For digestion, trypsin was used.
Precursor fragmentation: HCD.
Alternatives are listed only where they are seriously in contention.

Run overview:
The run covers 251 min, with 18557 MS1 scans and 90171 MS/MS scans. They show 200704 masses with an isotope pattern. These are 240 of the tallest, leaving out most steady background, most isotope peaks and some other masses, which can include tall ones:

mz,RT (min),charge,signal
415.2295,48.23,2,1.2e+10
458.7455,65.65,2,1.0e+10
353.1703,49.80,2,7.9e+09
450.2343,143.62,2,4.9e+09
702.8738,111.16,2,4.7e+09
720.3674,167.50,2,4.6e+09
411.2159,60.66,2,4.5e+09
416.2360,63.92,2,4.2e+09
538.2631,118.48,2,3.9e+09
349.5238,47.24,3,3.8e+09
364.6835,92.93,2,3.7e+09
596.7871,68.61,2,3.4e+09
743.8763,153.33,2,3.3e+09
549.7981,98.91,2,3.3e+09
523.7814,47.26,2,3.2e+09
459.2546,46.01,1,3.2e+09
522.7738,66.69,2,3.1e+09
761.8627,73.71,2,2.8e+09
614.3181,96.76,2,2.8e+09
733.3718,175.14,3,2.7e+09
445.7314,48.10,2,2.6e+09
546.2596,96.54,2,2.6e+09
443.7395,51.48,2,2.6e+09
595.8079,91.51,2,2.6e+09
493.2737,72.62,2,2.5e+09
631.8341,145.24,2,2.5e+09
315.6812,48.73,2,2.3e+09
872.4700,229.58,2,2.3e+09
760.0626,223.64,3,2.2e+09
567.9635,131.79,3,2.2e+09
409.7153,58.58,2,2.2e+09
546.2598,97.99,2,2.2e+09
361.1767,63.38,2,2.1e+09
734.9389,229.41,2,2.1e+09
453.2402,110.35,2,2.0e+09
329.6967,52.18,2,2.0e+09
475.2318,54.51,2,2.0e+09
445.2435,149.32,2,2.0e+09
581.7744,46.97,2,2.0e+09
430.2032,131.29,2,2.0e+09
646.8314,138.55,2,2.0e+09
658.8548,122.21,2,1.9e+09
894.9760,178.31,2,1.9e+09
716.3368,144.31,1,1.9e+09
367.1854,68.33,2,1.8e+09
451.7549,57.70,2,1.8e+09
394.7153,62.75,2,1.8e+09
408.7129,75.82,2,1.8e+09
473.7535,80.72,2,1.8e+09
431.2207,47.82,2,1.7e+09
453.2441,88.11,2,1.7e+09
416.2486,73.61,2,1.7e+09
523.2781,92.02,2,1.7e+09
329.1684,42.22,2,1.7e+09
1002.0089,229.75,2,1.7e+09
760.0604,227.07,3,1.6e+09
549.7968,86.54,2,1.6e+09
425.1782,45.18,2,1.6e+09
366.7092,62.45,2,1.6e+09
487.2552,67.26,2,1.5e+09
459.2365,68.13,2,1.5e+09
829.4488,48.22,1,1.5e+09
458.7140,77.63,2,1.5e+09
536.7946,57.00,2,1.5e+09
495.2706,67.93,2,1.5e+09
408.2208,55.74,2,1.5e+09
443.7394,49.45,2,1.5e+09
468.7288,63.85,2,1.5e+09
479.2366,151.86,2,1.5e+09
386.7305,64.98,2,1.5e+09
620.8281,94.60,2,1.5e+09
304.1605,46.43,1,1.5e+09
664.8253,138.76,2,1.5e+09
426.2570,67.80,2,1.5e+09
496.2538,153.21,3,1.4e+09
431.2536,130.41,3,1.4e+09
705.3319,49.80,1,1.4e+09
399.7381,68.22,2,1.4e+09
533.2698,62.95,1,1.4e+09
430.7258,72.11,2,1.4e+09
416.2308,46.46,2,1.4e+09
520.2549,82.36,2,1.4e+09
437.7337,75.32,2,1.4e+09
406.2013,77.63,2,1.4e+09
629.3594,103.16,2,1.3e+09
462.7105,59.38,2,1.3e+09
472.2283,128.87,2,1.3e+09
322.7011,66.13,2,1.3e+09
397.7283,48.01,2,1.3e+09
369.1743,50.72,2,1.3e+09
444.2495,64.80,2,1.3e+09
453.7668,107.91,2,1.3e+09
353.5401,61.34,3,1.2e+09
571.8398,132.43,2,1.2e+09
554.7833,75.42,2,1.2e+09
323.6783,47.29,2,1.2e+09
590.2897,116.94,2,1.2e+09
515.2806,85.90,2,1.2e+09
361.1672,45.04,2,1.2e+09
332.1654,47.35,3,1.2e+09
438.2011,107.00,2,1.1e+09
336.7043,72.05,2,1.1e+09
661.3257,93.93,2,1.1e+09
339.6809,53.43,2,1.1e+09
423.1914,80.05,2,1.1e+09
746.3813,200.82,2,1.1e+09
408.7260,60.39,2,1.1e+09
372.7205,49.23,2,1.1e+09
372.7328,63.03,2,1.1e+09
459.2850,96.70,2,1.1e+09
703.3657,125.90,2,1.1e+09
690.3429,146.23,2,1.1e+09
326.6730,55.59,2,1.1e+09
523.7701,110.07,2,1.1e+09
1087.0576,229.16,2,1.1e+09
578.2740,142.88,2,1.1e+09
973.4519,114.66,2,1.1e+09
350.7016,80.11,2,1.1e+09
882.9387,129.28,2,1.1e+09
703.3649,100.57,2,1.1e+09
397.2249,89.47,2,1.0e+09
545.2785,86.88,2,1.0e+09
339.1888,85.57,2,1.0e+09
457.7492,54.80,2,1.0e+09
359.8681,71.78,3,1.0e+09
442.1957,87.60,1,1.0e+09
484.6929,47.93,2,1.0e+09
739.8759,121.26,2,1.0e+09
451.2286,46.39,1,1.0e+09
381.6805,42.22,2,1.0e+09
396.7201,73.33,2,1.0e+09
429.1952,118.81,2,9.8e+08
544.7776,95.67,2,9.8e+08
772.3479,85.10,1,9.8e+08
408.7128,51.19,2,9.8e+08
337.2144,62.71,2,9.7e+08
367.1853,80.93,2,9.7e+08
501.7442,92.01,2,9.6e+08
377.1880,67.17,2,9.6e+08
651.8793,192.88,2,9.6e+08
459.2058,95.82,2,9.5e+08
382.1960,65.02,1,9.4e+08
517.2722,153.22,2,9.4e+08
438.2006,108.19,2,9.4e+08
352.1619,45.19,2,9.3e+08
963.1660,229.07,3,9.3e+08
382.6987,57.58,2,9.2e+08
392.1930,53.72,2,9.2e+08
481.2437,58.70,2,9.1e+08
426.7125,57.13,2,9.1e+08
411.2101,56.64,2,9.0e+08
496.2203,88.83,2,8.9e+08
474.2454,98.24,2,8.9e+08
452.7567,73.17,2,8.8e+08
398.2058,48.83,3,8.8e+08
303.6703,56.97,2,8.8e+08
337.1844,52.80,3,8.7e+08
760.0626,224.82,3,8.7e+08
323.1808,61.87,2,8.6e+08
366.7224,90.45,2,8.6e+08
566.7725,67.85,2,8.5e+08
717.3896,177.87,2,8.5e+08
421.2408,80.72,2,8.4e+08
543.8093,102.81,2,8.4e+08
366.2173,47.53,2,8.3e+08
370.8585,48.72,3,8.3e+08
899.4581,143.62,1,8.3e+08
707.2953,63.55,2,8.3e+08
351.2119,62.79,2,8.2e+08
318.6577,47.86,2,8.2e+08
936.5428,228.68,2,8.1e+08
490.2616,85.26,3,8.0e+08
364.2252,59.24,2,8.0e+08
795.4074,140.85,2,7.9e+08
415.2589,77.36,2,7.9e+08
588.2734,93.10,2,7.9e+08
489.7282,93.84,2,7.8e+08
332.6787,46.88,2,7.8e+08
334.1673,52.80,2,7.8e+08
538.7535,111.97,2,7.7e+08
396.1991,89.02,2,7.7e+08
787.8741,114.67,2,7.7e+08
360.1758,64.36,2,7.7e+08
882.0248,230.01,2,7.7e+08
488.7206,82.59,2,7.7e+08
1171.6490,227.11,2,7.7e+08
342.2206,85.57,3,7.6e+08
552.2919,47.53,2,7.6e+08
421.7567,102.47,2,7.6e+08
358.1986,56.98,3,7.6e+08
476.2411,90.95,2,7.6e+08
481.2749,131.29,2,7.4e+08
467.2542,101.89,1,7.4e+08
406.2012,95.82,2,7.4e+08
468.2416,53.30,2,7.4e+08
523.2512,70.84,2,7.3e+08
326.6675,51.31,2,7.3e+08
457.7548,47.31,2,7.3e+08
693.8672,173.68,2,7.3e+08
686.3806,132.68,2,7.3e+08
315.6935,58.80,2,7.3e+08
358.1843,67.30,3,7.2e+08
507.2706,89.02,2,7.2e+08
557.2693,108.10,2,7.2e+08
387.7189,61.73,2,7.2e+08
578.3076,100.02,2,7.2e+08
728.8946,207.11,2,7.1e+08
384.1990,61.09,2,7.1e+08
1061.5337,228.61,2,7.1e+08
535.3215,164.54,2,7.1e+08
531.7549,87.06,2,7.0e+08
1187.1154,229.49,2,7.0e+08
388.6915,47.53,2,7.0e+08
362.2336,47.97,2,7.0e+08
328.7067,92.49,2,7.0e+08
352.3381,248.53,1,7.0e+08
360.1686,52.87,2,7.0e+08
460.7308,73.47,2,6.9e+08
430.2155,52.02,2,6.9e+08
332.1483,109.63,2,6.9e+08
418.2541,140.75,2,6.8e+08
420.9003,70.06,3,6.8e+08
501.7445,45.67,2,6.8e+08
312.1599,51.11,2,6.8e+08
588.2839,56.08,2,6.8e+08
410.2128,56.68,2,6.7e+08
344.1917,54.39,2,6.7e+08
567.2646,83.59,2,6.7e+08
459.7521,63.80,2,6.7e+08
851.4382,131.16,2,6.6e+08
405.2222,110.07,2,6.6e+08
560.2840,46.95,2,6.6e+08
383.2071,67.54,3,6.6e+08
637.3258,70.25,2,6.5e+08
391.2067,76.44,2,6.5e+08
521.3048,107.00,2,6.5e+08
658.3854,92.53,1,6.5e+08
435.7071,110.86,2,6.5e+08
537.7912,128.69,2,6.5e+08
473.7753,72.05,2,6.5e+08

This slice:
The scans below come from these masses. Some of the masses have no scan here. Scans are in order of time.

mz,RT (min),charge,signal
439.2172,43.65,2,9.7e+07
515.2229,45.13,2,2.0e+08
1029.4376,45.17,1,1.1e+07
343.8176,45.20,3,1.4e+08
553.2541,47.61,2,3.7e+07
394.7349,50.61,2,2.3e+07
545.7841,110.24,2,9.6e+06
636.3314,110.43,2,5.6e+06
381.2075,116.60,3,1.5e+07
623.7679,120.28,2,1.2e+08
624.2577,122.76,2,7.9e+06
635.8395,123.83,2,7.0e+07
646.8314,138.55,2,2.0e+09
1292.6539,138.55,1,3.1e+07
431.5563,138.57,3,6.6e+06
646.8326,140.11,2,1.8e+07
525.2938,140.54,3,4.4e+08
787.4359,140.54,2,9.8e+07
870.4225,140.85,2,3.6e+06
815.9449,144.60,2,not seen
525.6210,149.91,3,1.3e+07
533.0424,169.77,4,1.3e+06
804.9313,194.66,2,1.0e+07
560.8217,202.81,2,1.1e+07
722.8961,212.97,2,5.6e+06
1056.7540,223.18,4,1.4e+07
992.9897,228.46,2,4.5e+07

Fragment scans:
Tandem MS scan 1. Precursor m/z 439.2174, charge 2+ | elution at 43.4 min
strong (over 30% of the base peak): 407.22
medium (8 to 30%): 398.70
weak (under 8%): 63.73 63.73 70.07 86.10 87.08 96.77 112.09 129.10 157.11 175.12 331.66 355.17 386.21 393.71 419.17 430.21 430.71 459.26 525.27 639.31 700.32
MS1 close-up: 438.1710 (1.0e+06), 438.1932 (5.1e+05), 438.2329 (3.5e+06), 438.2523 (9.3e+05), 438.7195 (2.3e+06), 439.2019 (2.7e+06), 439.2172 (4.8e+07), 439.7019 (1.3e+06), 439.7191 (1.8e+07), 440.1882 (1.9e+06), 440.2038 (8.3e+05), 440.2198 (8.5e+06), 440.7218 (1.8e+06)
Top hit: RM[Oxidation]DAVNR - fairly high
Fragment annotation: 157.11 = y1-H2O, 175.12 = y1, 355.17 = b3-CH4SO, 407.22 = parent-CH4SO^2+, 419.17 = b3, 430.21 = parent-H2O^2+, 430.71 = parent-NH3^2+, 459.26 = y4

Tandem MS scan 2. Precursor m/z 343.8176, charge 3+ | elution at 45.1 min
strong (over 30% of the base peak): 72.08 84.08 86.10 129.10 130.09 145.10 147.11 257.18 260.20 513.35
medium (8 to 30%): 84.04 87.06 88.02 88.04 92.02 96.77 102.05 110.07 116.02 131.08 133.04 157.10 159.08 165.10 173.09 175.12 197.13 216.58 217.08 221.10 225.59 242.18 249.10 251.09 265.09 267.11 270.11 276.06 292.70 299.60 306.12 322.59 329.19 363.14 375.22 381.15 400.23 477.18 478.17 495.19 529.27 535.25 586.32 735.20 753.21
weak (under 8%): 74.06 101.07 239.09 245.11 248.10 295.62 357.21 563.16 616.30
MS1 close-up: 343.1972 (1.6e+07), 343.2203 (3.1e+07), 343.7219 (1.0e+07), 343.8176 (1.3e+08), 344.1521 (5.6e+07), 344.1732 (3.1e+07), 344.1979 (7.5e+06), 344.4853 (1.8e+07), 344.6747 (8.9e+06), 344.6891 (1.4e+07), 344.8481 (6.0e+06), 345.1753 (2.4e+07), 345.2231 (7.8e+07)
Top hit: EHGGNC[Carbamidomethyl]DIK - high
Fragment annotation: 74.06 = y1^2+, 84.04 = Imm-E-H2O, 84.08 = Imm-K-NH3, 86.10 = Imm-L/I, 87.06 = Imm-N, 88.04 = Imm-D, 102.05 = a1, 110.07 = Imm-H, 129.10 = y1-H2O, 130.09 = y1-NH3, 133.04 = Imm-C(cam), 147.11 = y1, 239.09 = b5-H2O^2+, 242.18 = y2-H2O, 248.10 = b5^2+, 249.10 = b2-H2O, 260.20 = y2, 267.11 = b2, 306.12 = b3-H2O, 357.21 = y3-H2O, 363.14 = b4-H2O, 375.22 = y3, 381.15 = b4, 477.18 = b5-H2O, 478.17 = b5-NH3, 495.19 = b5, 535.25 = y4, 753.21 = b7-NH3

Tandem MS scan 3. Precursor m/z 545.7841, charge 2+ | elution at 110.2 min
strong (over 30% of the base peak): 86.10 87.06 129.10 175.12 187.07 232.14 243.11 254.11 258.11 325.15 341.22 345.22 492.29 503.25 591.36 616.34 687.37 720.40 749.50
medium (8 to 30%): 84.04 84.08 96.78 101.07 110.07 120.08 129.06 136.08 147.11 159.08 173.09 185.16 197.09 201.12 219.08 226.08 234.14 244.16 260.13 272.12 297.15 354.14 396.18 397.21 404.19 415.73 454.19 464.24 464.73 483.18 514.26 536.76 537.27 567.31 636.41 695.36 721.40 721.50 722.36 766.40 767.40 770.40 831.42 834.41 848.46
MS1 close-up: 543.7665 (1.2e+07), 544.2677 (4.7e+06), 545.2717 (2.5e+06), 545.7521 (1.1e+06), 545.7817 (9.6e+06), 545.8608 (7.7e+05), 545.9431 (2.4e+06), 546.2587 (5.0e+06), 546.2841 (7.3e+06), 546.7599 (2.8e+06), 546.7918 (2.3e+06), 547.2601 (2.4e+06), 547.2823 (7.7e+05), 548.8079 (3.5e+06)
Top hit: AGNQEVFLGR - high
Fragment annotation: 84.04 = Imm-E-H2O, 86.10 = Imm-L/I, 87.06 = Imm-N, 101.07 = a2, 120.08 = Imm-F, 129.06 = b2, 175.12 = y1, 226.08 = b3-NH3, 232.14 = y2, 243.11 = b3, 345.22 = y3, 354.14 = b4-NH3, 415.73 = y7-H2O^2+, 483.18 = b5-NH3, 492.29 = y4, 537.27 = parent-NH3^2+, 591.36 = y5, 720.40 = y6, 831.42 = y7-NH3, 848.46 = y7

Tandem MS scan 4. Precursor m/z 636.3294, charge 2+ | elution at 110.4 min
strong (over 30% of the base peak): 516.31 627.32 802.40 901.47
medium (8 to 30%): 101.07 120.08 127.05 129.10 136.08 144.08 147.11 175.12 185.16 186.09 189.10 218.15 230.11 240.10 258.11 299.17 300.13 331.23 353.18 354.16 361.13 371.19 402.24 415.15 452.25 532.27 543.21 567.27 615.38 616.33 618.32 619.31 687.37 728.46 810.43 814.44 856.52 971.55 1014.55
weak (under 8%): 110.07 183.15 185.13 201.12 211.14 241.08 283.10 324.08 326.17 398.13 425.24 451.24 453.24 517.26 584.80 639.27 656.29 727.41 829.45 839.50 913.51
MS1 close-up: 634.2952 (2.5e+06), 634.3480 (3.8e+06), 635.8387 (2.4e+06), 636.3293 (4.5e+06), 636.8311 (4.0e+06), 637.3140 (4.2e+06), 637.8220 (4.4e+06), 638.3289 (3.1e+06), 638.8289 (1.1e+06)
Top hit: QELVN[Deamidated]AVDQVR - high
Fragment annotation: 101.07 = a1, 175.12 = y1, 230.11 = a2, 240.10 = b2-H2O, 258.11 = b2, 353.18 = b3-H2O, 354.16 = b3-NH3, 371.19 = b3, 402.24 = y3, 451.24 = y8^2+, 452.25 = b4-H2O, 453.24 = b4-NH3, 517.26 = y4, 567.27 = b5-H2O, 616.33 = y5, 627.32 = parent-H2O^2+, 687.37 = y6, 802.40 = y7, 901.47 = y8, 1014.55 = y9

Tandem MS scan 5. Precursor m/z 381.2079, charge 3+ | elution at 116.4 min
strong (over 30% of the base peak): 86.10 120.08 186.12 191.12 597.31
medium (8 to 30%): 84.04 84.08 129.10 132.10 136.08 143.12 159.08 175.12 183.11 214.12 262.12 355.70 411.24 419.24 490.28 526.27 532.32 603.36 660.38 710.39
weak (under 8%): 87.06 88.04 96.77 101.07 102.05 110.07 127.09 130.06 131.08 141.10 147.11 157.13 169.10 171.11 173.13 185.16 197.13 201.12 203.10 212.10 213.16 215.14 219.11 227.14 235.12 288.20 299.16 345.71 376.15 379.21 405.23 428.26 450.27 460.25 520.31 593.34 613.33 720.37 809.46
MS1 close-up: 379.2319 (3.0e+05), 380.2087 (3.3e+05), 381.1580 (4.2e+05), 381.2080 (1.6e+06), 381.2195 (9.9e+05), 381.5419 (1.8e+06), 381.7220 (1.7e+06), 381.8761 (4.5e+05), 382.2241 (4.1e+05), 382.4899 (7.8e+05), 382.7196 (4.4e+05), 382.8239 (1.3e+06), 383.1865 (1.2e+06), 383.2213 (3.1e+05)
Top hit: AFNVIADHVR - high
Fragment annotation: 86.10 = Imm-L/I, 87.06 = Imm-N, 88.04 = Imm-D, 110.07 = Imm-H, 120.08 = Imm-F, 175.12 = y1, 185.16 = internal-VI-CO, 186.12 = internal-NV-CO, 191.12 = a2, 213.16 = internal-VI, 214.12 = internal-NV, 219.11 = b2, 262.12 = internal-FN, 299.16 = y5^2+, 355.70 = y6^2+, 405.23 = y7^2+, 411.24 = y3, 526.27 = y4, 597.31 = y5, 710.39 = y6, 809.46 = y7

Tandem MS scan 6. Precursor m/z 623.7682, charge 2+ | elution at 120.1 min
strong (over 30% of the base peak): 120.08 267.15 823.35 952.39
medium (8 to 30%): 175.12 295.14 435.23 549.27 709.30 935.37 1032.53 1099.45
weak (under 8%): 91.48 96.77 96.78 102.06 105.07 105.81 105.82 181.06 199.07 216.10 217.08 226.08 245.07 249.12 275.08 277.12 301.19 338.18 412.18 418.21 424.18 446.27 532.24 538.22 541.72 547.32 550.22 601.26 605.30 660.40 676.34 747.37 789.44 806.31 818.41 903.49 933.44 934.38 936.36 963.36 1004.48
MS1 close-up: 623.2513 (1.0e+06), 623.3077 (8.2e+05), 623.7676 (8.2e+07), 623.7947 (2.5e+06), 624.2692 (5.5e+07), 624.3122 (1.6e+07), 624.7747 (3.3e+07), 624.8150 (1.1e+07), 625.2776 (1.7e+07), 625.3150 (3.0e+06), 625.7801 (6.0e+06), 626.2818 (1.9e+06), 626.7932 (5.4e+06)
Top hit: FFENC[Carbamidomethyl]NPYR - high
Fragment annotation: 102.06 = Imm-E, 120.08 = Imm-F, 175.12 = y1, 249.12 = internal-FE-CO, 267.15 = a2, 275.08 = internal-NC[Carbamidomethyl], 277.12 = internal-FE, 295.14 = b2, 338.18 = y2, 412.18 = y6^2+, 418.21 = y3-NH3, 424.18 = b3, 435.23 = y3, 538.22 = b4, 549.27 = y4, 709.30 = y5, 806.31 = y6-NH3, 823.35 = y6, 934.38 = y7-H2O, 935.37 = y7-NH3, 952.39 = y7, 1099.45 = y8

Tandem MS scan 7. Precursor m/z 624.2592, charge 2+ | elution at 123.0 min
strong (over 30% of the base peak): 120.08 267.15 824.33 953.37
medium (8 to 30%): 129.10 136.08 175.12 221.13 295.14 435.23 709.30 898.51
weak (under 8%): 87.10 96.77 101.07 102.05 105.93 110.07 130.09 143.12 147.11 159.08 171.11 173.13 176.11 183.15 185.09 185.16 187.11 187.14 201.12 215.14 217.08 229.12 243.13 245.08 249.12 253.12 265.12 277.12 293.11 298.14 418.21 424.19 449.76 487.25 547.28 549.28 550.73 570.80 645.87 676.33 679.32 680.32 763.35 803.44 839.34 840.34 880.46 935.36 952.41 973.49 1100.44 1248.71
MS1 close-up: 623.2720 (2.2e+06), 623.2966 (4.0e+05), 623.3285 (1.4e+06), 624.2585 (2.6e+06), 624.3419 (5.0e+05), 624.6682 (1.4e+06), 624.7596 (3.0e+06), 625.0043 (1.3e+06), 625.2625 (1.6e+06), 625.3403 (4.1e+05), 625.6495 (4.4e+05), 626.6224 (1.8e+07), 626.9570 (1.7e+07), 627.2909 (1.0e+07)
Compared with scan 6, the neutral mass is about 0.98 Da heavier. The peaks in common include scan 6's b2, b3, y1, y3, y4 and y5. Shifted by that mass: scan 6's y6 to 824.33, y7 to 953.37, y8 to 1100.44.
Top hit: FFEN[Deamidated]C[Carbamidomethyl]NPYR - high
Fragment annotation: 102.05 = Imm-E, 120.08 = Imm-F, 136.08 = Imm-Y, 175.12 = y1, 217.08 = internal-EN[Deamidated]-CO, 245.08 = internal-EN[Deamidated], 249.12 = internal-FE-CO, 267.15 = a2, 277.12 = internal-FE, 295.14 = b2, 418.21 = y3-NH3, 424.19 = b3, 435.23 = y3, 549.28 = y4, 550.73 = y8^2+, 709.30 = y5, 824.33 = y6, 935.36 = y7-H2O, 953.37 = y7, 1100.44 = y8

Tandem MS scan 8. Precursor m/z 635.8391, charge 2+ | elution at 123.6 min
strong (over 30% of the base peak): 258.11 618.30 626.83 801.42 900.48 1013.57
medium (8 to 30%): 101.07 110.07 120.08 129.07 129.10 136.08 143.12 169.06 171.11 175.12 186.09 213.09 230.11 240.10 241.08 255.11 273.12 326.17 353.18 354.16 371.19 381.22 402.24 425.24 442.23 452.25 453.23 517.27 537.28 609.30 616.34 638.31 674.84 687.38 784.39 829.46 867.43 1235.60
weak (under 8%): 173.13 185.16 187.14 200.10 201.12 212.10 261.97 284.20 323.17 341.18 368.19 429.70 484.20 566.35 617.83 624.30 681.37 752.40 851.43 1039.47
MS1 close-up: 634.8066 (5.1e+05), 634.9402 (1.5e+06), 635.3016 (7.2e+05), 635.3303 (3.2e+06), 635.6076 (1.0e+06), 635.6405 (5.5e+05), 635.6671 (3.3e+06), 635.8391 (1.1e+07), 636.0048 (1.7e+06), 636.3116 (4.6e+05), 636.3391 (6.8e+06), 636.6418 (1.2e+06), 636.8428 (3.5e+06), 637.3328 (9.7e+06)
Against scan 4, this peptide measures about 0.98 Da lighter. Recurring here: scan 4's b2, b3, y1, y3, y4, y5 and y6. Moved by the same mass: that scan's y7 to 801.42, y8 to 900.48, y9 to 1013.57.
Top hit: QELVNAVDQVR - high
Fragment annotation: 101.07 = a1, 143.12 = internal-AV-CO, 171.11 = internal-AV, 175.12 = y1, 186.09 = internal-NA, 230.11 = a2, 240.10 = b2-H2O, 241.08 = b2-NH3, 258.11 = b2, 353.18 = b3-H2O, 354.16 = b3-NH3, 371.19 = b3, 402.24 = y3, 442.23 = internal-VDQV, 452.25 = b4-H2O, 453.23 = b4-NH3, 517.27 = y4, 616.34 = y5, 626.83 = parent-H2O^2+, 638.31 = b6-NH3, 687.38 = y6, 784.39 = y7-NH3, 801.42 = y7, 900.48 = y8, 1013.57 = y9

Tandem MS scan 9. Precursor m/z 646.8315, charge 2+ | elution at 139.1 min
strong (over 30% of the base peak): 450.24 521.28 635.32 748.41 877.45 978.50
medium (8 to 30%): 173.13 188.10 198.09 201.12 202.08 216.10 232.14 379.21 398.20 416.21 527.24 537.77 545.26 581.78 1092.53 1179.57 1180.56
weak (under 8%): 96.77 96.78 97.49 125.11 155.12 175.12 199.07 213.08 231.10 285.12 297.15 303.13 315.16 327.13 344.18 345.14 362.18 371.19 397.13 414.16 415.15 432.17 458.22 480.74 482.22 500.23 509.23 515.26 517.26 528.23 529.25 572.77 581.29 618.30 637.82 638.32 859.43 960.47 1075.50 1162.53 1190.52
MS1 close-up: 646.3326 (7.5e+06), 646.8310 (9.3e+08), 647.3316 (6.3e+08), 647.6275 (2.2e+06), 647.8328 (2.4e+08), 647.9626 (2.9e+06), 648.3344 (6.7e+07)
Top hit: LSNTELNAAFGR - high
Fragment annotation: 173.13 = a2, 175.12 = y1, 188.10 = internal-NT-CO, 198.09 = internal-NT-H2O, 201.12 = b2, 202.08 = internal-SN, 213.08 = internal-TE-H2O, 216.10 = internal-NT, 231.10 = internal-TE, 232.14 = y2, 285.12 = internal-SNT-H2O, 297.15 = b3-H2O, 303.13 = internal-SNT, 315.16 = b3, 327.13 = internal-NTE-H2O, 344.18 = internal-TEL, 345.14 = internal-NTE, 362.18 = y3-NH3, 379.21 = y3, 398.20 = b4-H2O, 416.21 = b4, 432.17 = internal-SNTE, 450.24 = y4, 458.22 = internal-NTEL, 480.74 = y9-H2O^2+, 517.26 = a5, 521.28 = y5, 527.24 = b5-H2O, 528.23 = b5-NH3, 537.77 = y10-H2O^2+, 545.26 = b5, 581.29 = y11-H2O^2+, 581.78 = y11-NH3^2+, 618.30 = y6-NH3, 635.32 = y6, 637.82 = parent-H2O^2+, 638.32 = parent-NH3^2+, 748.41 = y7, 877.45 = y8, 978.50 = y9, 1075.50 = y10-NH3, 1092.53 = y10, 1162.53 = y11-NH3, 1179.57 = y11

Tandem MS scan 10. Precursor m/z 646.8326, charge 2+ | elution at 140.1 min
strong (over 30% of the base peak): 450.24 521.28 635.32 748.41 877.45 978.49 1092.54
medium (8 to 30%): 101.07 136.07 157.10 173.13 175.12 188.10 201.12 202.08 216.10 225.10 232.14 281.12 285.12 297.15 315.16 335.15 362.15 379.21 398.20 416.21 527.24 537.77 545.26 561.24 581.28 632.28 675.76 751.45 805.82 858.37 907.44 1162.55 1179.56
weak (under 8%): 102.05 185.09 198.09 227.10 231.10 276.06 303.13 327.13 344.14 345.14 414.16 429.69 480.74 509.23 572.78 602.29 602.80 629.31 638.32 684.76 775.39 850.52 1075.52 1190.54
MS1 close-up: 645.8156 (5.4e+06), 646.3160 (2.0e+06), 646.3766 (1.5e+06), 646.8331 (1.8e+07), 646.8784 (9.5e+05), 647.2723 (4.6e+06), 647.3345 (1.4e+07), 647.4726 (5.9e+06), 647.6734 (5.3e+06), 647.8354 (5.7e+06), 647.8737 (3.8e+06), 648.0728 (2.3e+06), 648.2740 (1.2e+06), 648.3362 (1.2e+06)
Same precursor as scan 9. Shared peaks include scan 9's y4, y5, y6, y7, y8, y9, y10 and y11.
Top hit: LSNTELNAAFGR - high
Fragment annotation: 102.05 = Imm-E, 173.13 = a2, 175.12 = y1, 188.10 = internal-NT-CO, 198.09 = internal-NT-H2O, 201.12 = b2, 202.08 = internal-SN, 216.10 = internal-NT, 231.10 = internal-TE, 232.14 = y2, 285.12 = internal-SNT-H2O, 297.15 = b3-H2O, 303.13 = internal-SNT, 315.16 = b3, 327.13 = internal-NTE-H2O, 345.14 = internal-NTE, 379.21 = y3, 398.20 = b4-H2O, 416.21 = b4, 450.24 = y4, 480.74 = y9-H2O^2+, 521.28 = y5, 527.24 = b5-H2O, 537.77 = y10-H2O^2+, 545.26 = b5, 581.28 = y11-H2O^2+, 635.32 = y6, 638.32 = parent-NH3^2+, 748.41 = y7, 877.45 = y8, 978.49 = y9, 1092.54 = y10, 1179.56 = y11

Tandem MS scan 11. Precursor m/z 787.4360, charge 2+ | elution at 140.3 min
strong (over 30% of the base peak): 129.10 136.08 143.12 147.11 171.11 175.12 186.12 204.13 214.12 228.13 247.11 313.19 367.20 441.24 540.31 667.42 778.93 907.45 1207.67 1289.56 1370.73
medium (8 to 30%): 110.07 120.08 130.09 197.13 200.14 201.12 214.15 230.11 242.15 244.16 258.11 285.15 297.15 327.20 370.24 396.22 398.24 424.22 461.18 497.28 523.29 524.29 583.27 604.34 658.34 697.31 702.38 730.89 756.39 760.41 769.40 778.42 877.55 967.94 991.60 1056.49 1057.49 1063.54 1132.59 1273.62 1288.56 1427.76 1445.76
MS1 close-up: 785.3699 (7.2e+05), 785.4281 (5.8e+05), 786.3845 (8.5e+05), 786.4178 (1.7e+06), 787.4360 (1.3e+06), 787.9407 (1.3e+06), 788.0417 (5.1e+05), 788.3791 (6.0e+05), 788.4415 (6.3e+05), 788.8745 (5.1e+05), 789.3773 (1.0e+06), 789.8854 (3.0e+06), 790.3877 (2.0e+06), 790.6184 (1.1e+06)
Top hit: LGNLLRPLNSEYGK - high
Fragment annotation: 129.10 = y1-H2O, 130.09 = y1-NH3, 136.08 = Imm-Y, 143.12 = a2, 147.11 = y1, 171.11 = b2, 186.12 = y2-H2O, 200.14 = internal-NL-CO, 204.13 = y2, 228.13 = internal-NL, 285.15 = b3, 367.20 = y3, 370.24 = a4, 398.24 = b4, 583.27 = y5, 604.34 = b11^2+, 667.42 = b6, 697.31 = y6, 702.38 = y12^2+, 730.89 = y13^2+, 778.42 = parent-H2O^2+, 778.93 = parent-NH3^2+, 877.55 = b8, 907.45 = y8, 991.60 = b9, 1063.54 = y9, 1207.67 = b11, 1370.73 = b12, 1427.76 = b13

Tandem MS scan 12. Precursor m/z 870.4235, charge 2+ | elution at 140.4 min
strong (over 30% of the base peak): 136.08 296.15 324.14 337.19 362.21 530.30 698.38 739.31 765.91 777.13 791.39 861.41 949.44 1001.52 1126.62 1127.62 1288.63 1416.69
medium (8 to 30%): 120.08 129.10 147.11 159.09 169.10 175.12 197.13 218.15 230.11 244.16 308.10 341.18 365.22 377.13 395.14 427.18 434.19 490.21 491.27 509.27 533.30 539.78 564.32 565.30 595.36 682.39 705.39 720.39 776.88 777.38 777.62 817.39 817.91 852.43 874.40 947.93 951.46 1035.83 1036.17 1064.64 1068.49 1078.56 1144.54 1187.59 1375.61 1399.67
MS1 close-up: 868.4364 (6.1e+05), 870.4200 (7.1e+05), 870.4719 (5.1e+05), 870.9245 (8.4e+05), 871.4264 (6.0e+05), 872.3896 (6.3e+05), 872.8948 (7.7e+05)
Top hit: HWQSGE[Methyl]PLPEAEFAK - medium
Fragment annotation: 120.08 = Imm-F, 129.10 = y1-H2O, 147.11 = y1, 159.09 = Imm-W, 218.15 = y2, 296.15 = a2, 324.14 = b2, 365.22 = y3, 427.18 = internal-PEAE, 434.19 = b3-H2O, 565.30 = y5, 739.31 = b6, 791.39 = y7, 861.41 = parent-H2O^2+, 949.44 = b8, 1001.52 = y9, 1288.63 = y12, 1375.61 = b12, 1399.67 = y13-NH3, 1416.69 = y13

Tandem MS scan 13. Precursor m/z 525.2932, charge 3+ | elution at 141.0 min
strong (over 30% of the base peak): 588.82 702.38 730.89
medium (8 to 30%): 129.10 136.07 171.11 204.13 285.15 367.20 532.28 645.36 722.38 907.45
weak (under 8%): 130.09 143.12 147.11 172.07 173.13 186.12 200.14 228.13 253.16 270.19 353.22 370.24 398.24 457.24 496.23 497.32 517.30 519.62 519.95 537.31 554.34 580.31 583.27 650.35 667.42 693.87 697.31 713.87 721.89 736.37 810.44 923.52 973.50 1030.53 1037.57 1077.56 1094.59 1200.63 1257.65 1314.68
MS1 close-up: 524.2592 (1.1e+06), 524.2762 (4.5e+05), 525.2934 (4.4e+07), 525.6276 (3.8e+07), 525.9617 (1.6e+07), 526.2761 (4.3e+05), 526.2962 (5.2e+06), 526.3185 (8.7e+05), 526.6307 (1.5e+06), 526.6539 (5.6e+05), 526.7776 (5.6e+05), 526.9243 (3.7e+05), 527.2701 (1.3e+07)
Same neutral mass as scan 11, in a different charge state. Recurring here: scan 11's y1, y2, y3, y5, y6, y8, y12^2+ and y13^2+.
Top hit: LGNLLRPLNSEYGK - high
Fragment annotation: 129.10 = y1-H2O, 130.09 = y1-NH3, 136.07 = Imm-Y, 143.12 = a2, 147.11 = y1, 171.11 = b2, 172.07 = internal-GN, 186.12 = y2-H2O, 200.14 = internal-NL-CO, 204.13 = y2, 228.13 = internal-NL, 270.19 = internal-LR, 285.15 = b3, 367.20 = y3, 370.24 = a4, 398.24 = b4, 496.23 = y4, 497.32 = internal-NLLR, 519.62 = parent-NH3^3+, 519.95 = parent-NH3^3+ isotope, 532.28 = y9^2+, 580.31 = y10-NH3^2+, 583.27 = y5, 588.82 = y10^2+, 645.36 = y11^2+, 667.42 = b6, 693.87 = y12-NH3^2+, 697.31 = y6, 702.38 = y12^2+, 721.89 = y13-H2O^2+, 722.38 = y13-NH3^2+, 730.89 = y13^2+, 907.45 = y8

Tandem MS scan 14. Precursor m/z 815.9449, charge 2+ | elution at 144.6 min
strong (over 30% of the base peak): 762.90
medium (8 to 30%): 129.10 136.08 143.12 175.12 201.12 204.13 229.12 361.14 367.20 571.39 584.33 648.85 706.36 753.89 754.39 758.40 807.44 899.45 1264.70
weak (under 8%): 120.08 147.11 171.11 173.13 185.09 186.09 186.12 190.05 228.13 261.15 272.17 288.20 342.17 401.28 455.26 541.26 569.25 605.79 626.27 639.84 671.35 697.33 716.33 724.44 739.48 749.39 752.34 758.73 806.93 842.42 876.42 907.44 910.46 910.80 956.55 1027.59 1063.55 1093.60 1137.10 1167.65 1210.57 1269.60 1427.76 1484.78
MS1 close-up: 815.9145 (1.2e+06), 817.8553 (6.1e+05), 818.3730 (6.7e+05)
Against scan 13, this peptide measures about 57.02 Da heavier. The peaks in common include scan 13's y1, y2, y3 and y8. Moved by the same mass: scan 13's b2 to 228.13, b3 to 342.17, b4 to 455.26, b6 to 724.44.
Top hit: [Carbamidomethyl]-LGNLLRPLNSEYGK - fairly high
Fragment annotation: 129.10 = y1-H2O, 136.08 = Imm-Y, 143.12 = a1, 147.11 = y1, 171.11 = b1, 186.12 = y2-H2O, 204.13 = y2, 228.13 = b2, 342.17 = b3, 367.20 = y3, 455.26 = b4, 541.26 = internal-PLNSE, 724.44 = b6, 807.44 = parent-NH3^2+, 907.44 = y8, 1063.55 = y9, 1264.70 = b11, 1427.76 = b12, 1484.78 = b13

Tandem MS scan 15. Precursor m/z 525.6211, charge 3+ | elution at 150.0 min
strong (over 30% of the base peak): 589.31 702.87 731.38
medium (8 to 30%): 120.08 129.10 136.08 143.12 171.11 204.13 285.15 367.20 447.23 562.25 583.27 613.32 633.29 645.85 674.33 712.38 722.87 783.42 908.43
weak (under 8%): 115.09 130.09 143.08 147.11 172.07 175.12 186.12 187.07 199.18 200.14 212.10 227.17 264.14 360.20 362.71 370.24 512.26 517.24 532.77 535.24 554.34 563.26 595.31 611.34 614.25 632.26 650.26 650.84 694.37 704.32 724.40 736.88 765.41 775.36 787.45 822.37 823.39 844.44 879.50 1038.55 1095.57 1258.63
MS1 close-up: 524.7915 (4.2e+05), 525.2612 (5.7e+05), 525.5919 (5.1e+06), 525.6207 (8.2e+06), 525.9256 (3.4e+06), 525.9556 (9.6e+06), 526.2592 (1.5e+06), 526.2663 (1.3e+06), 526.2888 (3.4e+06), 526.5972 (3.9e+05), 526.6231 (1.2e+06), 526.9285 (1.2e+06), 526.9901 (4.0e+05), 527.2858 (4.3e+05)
Against scan 13, the neutral mass is about 0.98 Da heavier. Shared peaks include that scan's b2, b3, y1, y2, y3 and y5. Shifted by that mass, divided by the ion's charge: that scan's y8 to 908.43, y9^2+ to 532.77, y10^2+ to 589.31, y11^2+ to 645.85, y12^2+ to 702.87.
Top hit: LGNLLRPLN[Deamidated]SEYGK - fairly high
Fragment annotation: 129.10 = y1-H2O, 130.09 = y1-NH3, 136.08 = Imm-Y, 143.12 = a2, 147.11 = y1, 171.11 = b2, 172.07 = internal-GN, 186.12 = y2-H2O, 199.18 = internal-LL-CO, 204.13 = y2, 227.17 = internal-LL, 285.15 = b3, 367.20 = y3, 532.77 = y9^2+, 583.27 = y5, 589.31 = y10^2+, 645.85 = y11^2+, 694.37 = y12-NH3^2+, 702.87 = y12^2+, 722.87 = y13-NH3^2+, 731.38 = y13^2+, 908.43 = y8

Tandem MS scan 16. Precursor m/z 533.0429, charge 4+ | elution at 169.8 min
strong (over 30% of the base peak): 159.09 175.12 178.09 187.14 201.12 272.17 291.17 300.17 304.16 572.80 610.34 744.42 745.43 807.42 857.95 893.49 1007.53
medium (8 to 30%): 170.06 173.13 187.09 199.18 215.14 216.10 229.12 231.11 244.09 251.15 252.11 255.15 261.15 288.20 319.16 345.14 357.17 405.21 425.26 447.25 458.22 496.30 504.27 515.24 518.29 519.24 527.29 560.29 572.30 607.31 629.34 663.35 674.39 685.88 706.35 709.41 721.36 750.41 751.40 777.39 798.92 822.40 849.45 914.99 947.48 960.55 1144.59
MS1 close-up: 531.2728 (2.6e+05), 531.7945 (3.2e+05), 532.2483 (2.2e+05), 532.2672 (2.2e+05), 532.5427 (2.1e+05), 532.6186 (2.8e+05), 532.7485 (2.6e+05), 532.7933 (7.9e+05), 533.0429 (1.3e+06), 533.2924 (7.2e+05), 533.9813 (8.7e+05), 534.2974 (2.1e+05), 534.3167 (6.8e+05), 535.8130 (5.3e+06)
Top hit: IWITNEIIHNPSVNAHLR as its M+2 isotope - high
Fragment annotation: 159.09 = Imm-W, 175.12 = y1, 187.14 = internal-IT-CO, 215.14 = internal-IT, 216.10 = internal-TN, 244.09 = internal-NE, 251.15 = internal-IH, 252.11 = internal-HN, 272.17 = a2, 288.20 = y2, 300.17 = b2, 345.14 = internal-TNE, 357.17 = internal-NEI, 425.26 = y3, 447.25 = y8^2+, 458.22 = internal-ITNE, 496.30 = y4, 504.27 = y9^2+, 572.30 = y15^3+, 572.80 = y10^2+, 610.34 = y5, 629.34 = y11^2+, 685.88 = y12^2+, 709.41 = y6, 750.41 = y13^2+, 798.92 = y14-NH3^2+, 807.42 = y14^2+, 857.95 = y15^2+, 893.49 = y8, 1007.53 = y9, 1144.59 = y10

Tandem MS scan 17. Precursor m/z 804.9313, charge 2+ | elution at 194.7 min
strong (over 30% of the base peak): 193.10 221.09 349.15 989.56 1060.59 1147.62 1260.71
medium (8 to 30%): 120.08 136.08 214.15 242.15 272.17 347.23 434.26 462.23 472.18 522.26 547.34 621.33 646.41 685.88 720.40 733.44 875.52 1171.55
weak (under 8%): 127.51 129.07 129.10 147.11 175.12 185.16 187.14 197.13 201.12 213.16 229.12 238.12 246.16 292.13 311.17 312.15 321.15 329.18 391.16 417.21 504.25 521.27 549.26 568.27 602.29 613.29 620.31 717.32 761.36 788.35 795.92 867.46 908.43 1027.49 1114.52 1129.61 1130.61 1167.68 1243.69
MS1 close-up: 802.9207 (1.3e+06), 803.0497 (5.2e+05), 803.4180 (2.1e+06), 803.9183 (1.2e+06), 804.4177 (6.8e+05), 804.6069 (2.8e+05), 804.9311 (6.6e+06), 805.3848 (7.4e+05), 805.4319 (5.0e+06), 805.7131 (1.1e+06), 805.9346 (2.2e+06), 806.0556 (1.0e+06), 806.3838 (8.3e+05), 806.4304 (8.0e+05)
Top hit: GYQLSANAASVLSSLK - high
Fragment annotation: 129.10 = y1-H2O, 136.08 = Imm-Y, 147.11 = y1, 185.16 = internal-VL-CO, 193.10 = a2, 201.12 = internal-LS, 213.16 = internal-VL, 214.15 = internal-QL-CO, 221.09 = b2, 242.15 = internal-QL, 292.13 = internal-YQ, 311.17 = internal-QLS-H2O, 321.15 = a3, 329.18 = internal-QLS, 347.23 = y3, 349.15 = b3, 434.26 = y4, 462.23 = b4, 521.27 = a5, 547.34 = y5, 549.26 = b5, 602.29 = b6-H2O, 620.31 = b6, 646.41 = y6, 685.88 = y14-H2O^2+, 717.32 = b7-NH3, 733.44 = y7, 788.35 = b8-NH3, 795.92 = parent-H2O^2+, 875.52 = y9, 989.56 = y10, 1060.59 = y11, 1129.61 = y12-H2O, 1130.61 = y12-H2O isotope, 1147.62 = y12, 1243.69 = y13-NH3, 1260.71 = y13

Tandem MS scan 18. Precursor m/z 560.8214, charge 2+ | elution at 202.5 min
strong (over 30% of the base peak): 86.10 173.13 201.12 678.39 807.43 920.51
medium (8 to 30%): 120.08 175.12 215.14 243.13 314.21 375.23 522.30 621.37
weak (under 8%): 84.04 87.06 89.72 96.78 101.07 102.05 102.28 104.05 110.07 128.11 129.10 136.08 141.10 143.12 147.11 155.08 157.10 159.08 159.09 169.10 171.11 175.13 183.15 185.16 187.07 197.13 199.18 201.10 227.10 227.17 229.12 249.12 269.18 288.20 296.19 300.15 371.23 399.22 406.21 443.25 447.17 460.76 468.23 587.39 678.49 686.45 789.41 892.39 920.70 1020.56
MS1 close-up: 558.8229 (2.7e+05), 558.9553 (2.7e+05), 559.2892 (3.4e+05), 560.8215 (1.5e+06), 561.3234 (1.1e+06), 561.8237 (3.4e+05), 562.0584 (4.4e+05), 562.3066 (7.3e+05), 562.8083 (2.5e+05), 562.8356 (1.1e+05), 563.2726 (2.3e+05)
Top hit: SILEGVFSLR - high
Fragment annotation: 84.04 = Imm-E-H2O, 86.10 = Imm-L/I, 102.05 = Imm-E, 120.08 = Imm-F, 129.10 = internal-GV-CO, 157.10 = internal-GV, 159.08 = internal-EG-CO, 173.13 = a2, 175.12 = y1, 187.07 = internal-EG, 199.18 = internal-IL-CO, 201.12 = b2, 215.14 = internal-LE-CO, 227.17 = internal-IL, 243.13 = internal-LE, 288.20 = y2, 296.19 = b3-H2O, 300.15 = internal-LEG, 314.21 = b3, 375.23 = y3, 399.22 = internal-LEGV, 443.25 = b4, 460.76 = y8^2+, 522.30 = y4, 621.37 = y5, 678.39 = y6, 789.41 = y7-H2O, 807.43 = y7, 920.51 = y8

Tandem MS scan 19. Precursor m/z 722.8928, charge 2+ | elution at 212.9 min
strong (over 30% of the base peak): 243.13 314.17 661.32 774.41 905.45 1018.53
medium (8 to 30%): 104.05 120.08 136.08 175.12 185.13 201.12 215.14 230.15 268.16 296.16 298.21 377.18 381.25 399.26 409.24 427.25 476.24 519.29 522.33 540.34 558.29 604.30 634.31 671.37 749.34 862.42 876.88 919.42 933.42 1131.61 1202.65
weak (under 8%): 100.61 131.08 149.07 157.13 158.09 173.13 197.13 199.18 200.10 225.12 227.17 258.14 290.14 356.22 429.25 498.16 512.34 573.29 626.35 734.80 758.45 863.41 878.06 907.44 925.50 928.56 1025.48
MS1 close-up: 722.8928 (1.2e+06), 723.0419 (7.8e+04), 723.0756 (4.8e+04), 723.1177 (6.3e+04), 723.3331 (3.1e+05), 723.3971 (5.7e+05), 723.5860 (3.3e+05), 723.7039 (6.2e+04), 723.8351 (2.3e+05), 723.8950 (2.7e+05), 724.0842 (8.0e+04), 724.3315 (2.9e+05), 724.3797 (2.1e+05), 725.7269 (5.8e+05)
Top hit: ELALLMLGQVSDR - high
Fragment annotation: 104.05 = Imm-M, 157.13 = internal-LA-CO, 158.09 = y1-NH3, 175.12 = y1, 185.13 = internal-LA, 199.18 = internal-LL-CO, 215.14 = a2, 225.12 = b2-H2O, 227.17 = internal-LL, 243.13 = b2, 290.14 = y2, 296.16 = b3-H2O, 298.21 = internal-LAL, 314.17 = b3, 377.18 = y3, 399.26 = a4, 409.24 = b4-H2O, 427.25 = b4, 429.25 = internal-ALLM, 476.24 = y4, 512.34 = a5, 522.33 = b5-H2O, 540.34 = b5, 604.30 = y5, 661.32 = y6, 671.37 = b6, 774.41 = y7, 905.45 = y8, 1018.53 = y9, 1131.61 = y10, 1202.65 = y11

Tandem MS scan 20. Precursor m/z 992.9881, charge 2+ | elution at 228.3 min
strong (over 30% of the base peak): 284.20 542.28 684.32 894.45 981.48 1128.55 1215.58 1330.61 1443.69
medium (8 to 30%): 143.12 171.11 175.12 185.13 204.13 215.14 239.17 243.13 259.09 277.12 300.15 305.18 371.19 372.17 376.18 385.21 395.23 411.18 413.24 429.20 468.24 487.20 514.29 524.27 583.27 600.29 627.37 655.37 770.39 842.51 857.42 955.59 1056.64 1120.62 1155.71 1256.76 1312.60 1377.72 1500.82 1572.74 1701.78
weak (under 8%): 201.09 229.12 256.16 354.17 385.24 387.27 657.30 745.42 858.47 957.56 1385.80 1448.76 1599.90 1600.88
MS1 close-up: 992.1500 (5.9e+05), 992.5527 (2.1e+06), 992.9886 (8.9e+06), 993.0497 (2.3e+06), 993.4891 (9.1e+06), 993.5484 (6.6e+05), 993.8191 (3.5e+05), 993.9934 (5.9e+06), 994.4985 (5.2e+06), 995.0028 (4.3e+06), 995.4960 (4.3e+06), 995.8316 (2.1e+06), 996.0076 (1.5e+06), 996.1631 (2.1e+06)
Top hit: GLIEELDSFSPITDYTGK - high
Fragment annotation: 143.12 = a2, 171.11 = b2, 204.13 = y2, 215.14 = internal-IT, 229.12 = internal-LD, 243.13 = internal-IE, 259.09 = internal-EE, 284.20 = b3, 305.18 = y3, 354.17 = internal-IEE-H2O, 372.17 = internal-IEE, 385.24 = a4, 395.23 = b4-H2O, 413.24 = b4, 468.24 = y4, 487.20 = internal-EELD, 524.27 = b5-H2O, 542.28 = b5, 583.27 = y5, 627.37 = a6, 655.37 = b6, 657.30 = y12-NH3^2+, 684.32 = y6, 770.39 = b7, 857.42 = b8, 894.45 = y8, 981.48 = y9, 1128.55 = y10, 1215.58 = y11, 1312.60 = y12-H2O, 1330.61 = y12, 1443.69 = y13, 1572.74 = y14, 1701.78 = y15

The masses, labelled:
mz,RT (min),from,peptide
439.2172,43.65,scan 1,RM[Oxidation]DAVNR
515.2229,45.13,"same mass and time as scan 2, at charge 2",EHGGNC[Carbamidomethyl]DIK
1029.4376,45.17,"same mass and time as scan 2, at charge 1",EHGGNC[Carbamidomethyl]DIK
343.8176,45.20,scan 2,EHGGNC[Carbamidomethyl]DIK
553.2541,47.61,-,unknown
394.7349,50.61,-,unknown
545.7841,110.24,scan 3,AGNQEVFLGR
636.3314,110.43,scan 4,QELVN[Deamidated]AVDQVR
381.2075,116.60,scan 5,AFNVIADHVR
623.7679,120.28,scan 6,FFENC[Carbamidomethyl]NPYR
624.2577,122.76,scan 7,FFEN[Deamidated]C[Carbamidomethyl]NPYR
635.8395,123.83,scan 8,QELVNAVDQVR
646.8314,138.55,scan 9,LSNTELNAAFGR
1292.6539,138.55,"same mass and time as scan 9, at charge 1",LSNTELNAAFGR
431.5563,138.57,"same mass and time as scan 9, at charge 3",LSNTELNAAFGR
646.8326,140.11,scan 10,LSNTELNAAFGR
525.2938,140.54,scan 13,LGNLLRPLNSEYGK
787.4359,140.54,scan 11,LGNLLRPLNSEYGK
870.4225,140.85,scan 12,HWQSGE[Methyl]PLPEAEFAK (uncertain)
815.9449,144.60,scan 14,[Carbamidomethyl]-LGNLLRPLNSEYGK
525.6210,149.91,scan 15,LGNLLRPLN[Deamidated]SEYGK
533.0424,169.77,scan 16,IWITNEIIHNPSVNAHLR as its M+2 isotope
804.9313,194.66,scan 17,GYQLSANAASVLSSLK
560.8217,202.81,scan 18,SILEGVFSLR
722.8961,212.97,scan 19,ELALLMLGQVSDR
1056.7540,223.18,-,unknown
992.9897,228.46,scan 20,GLIEELDSFSPITDYTGK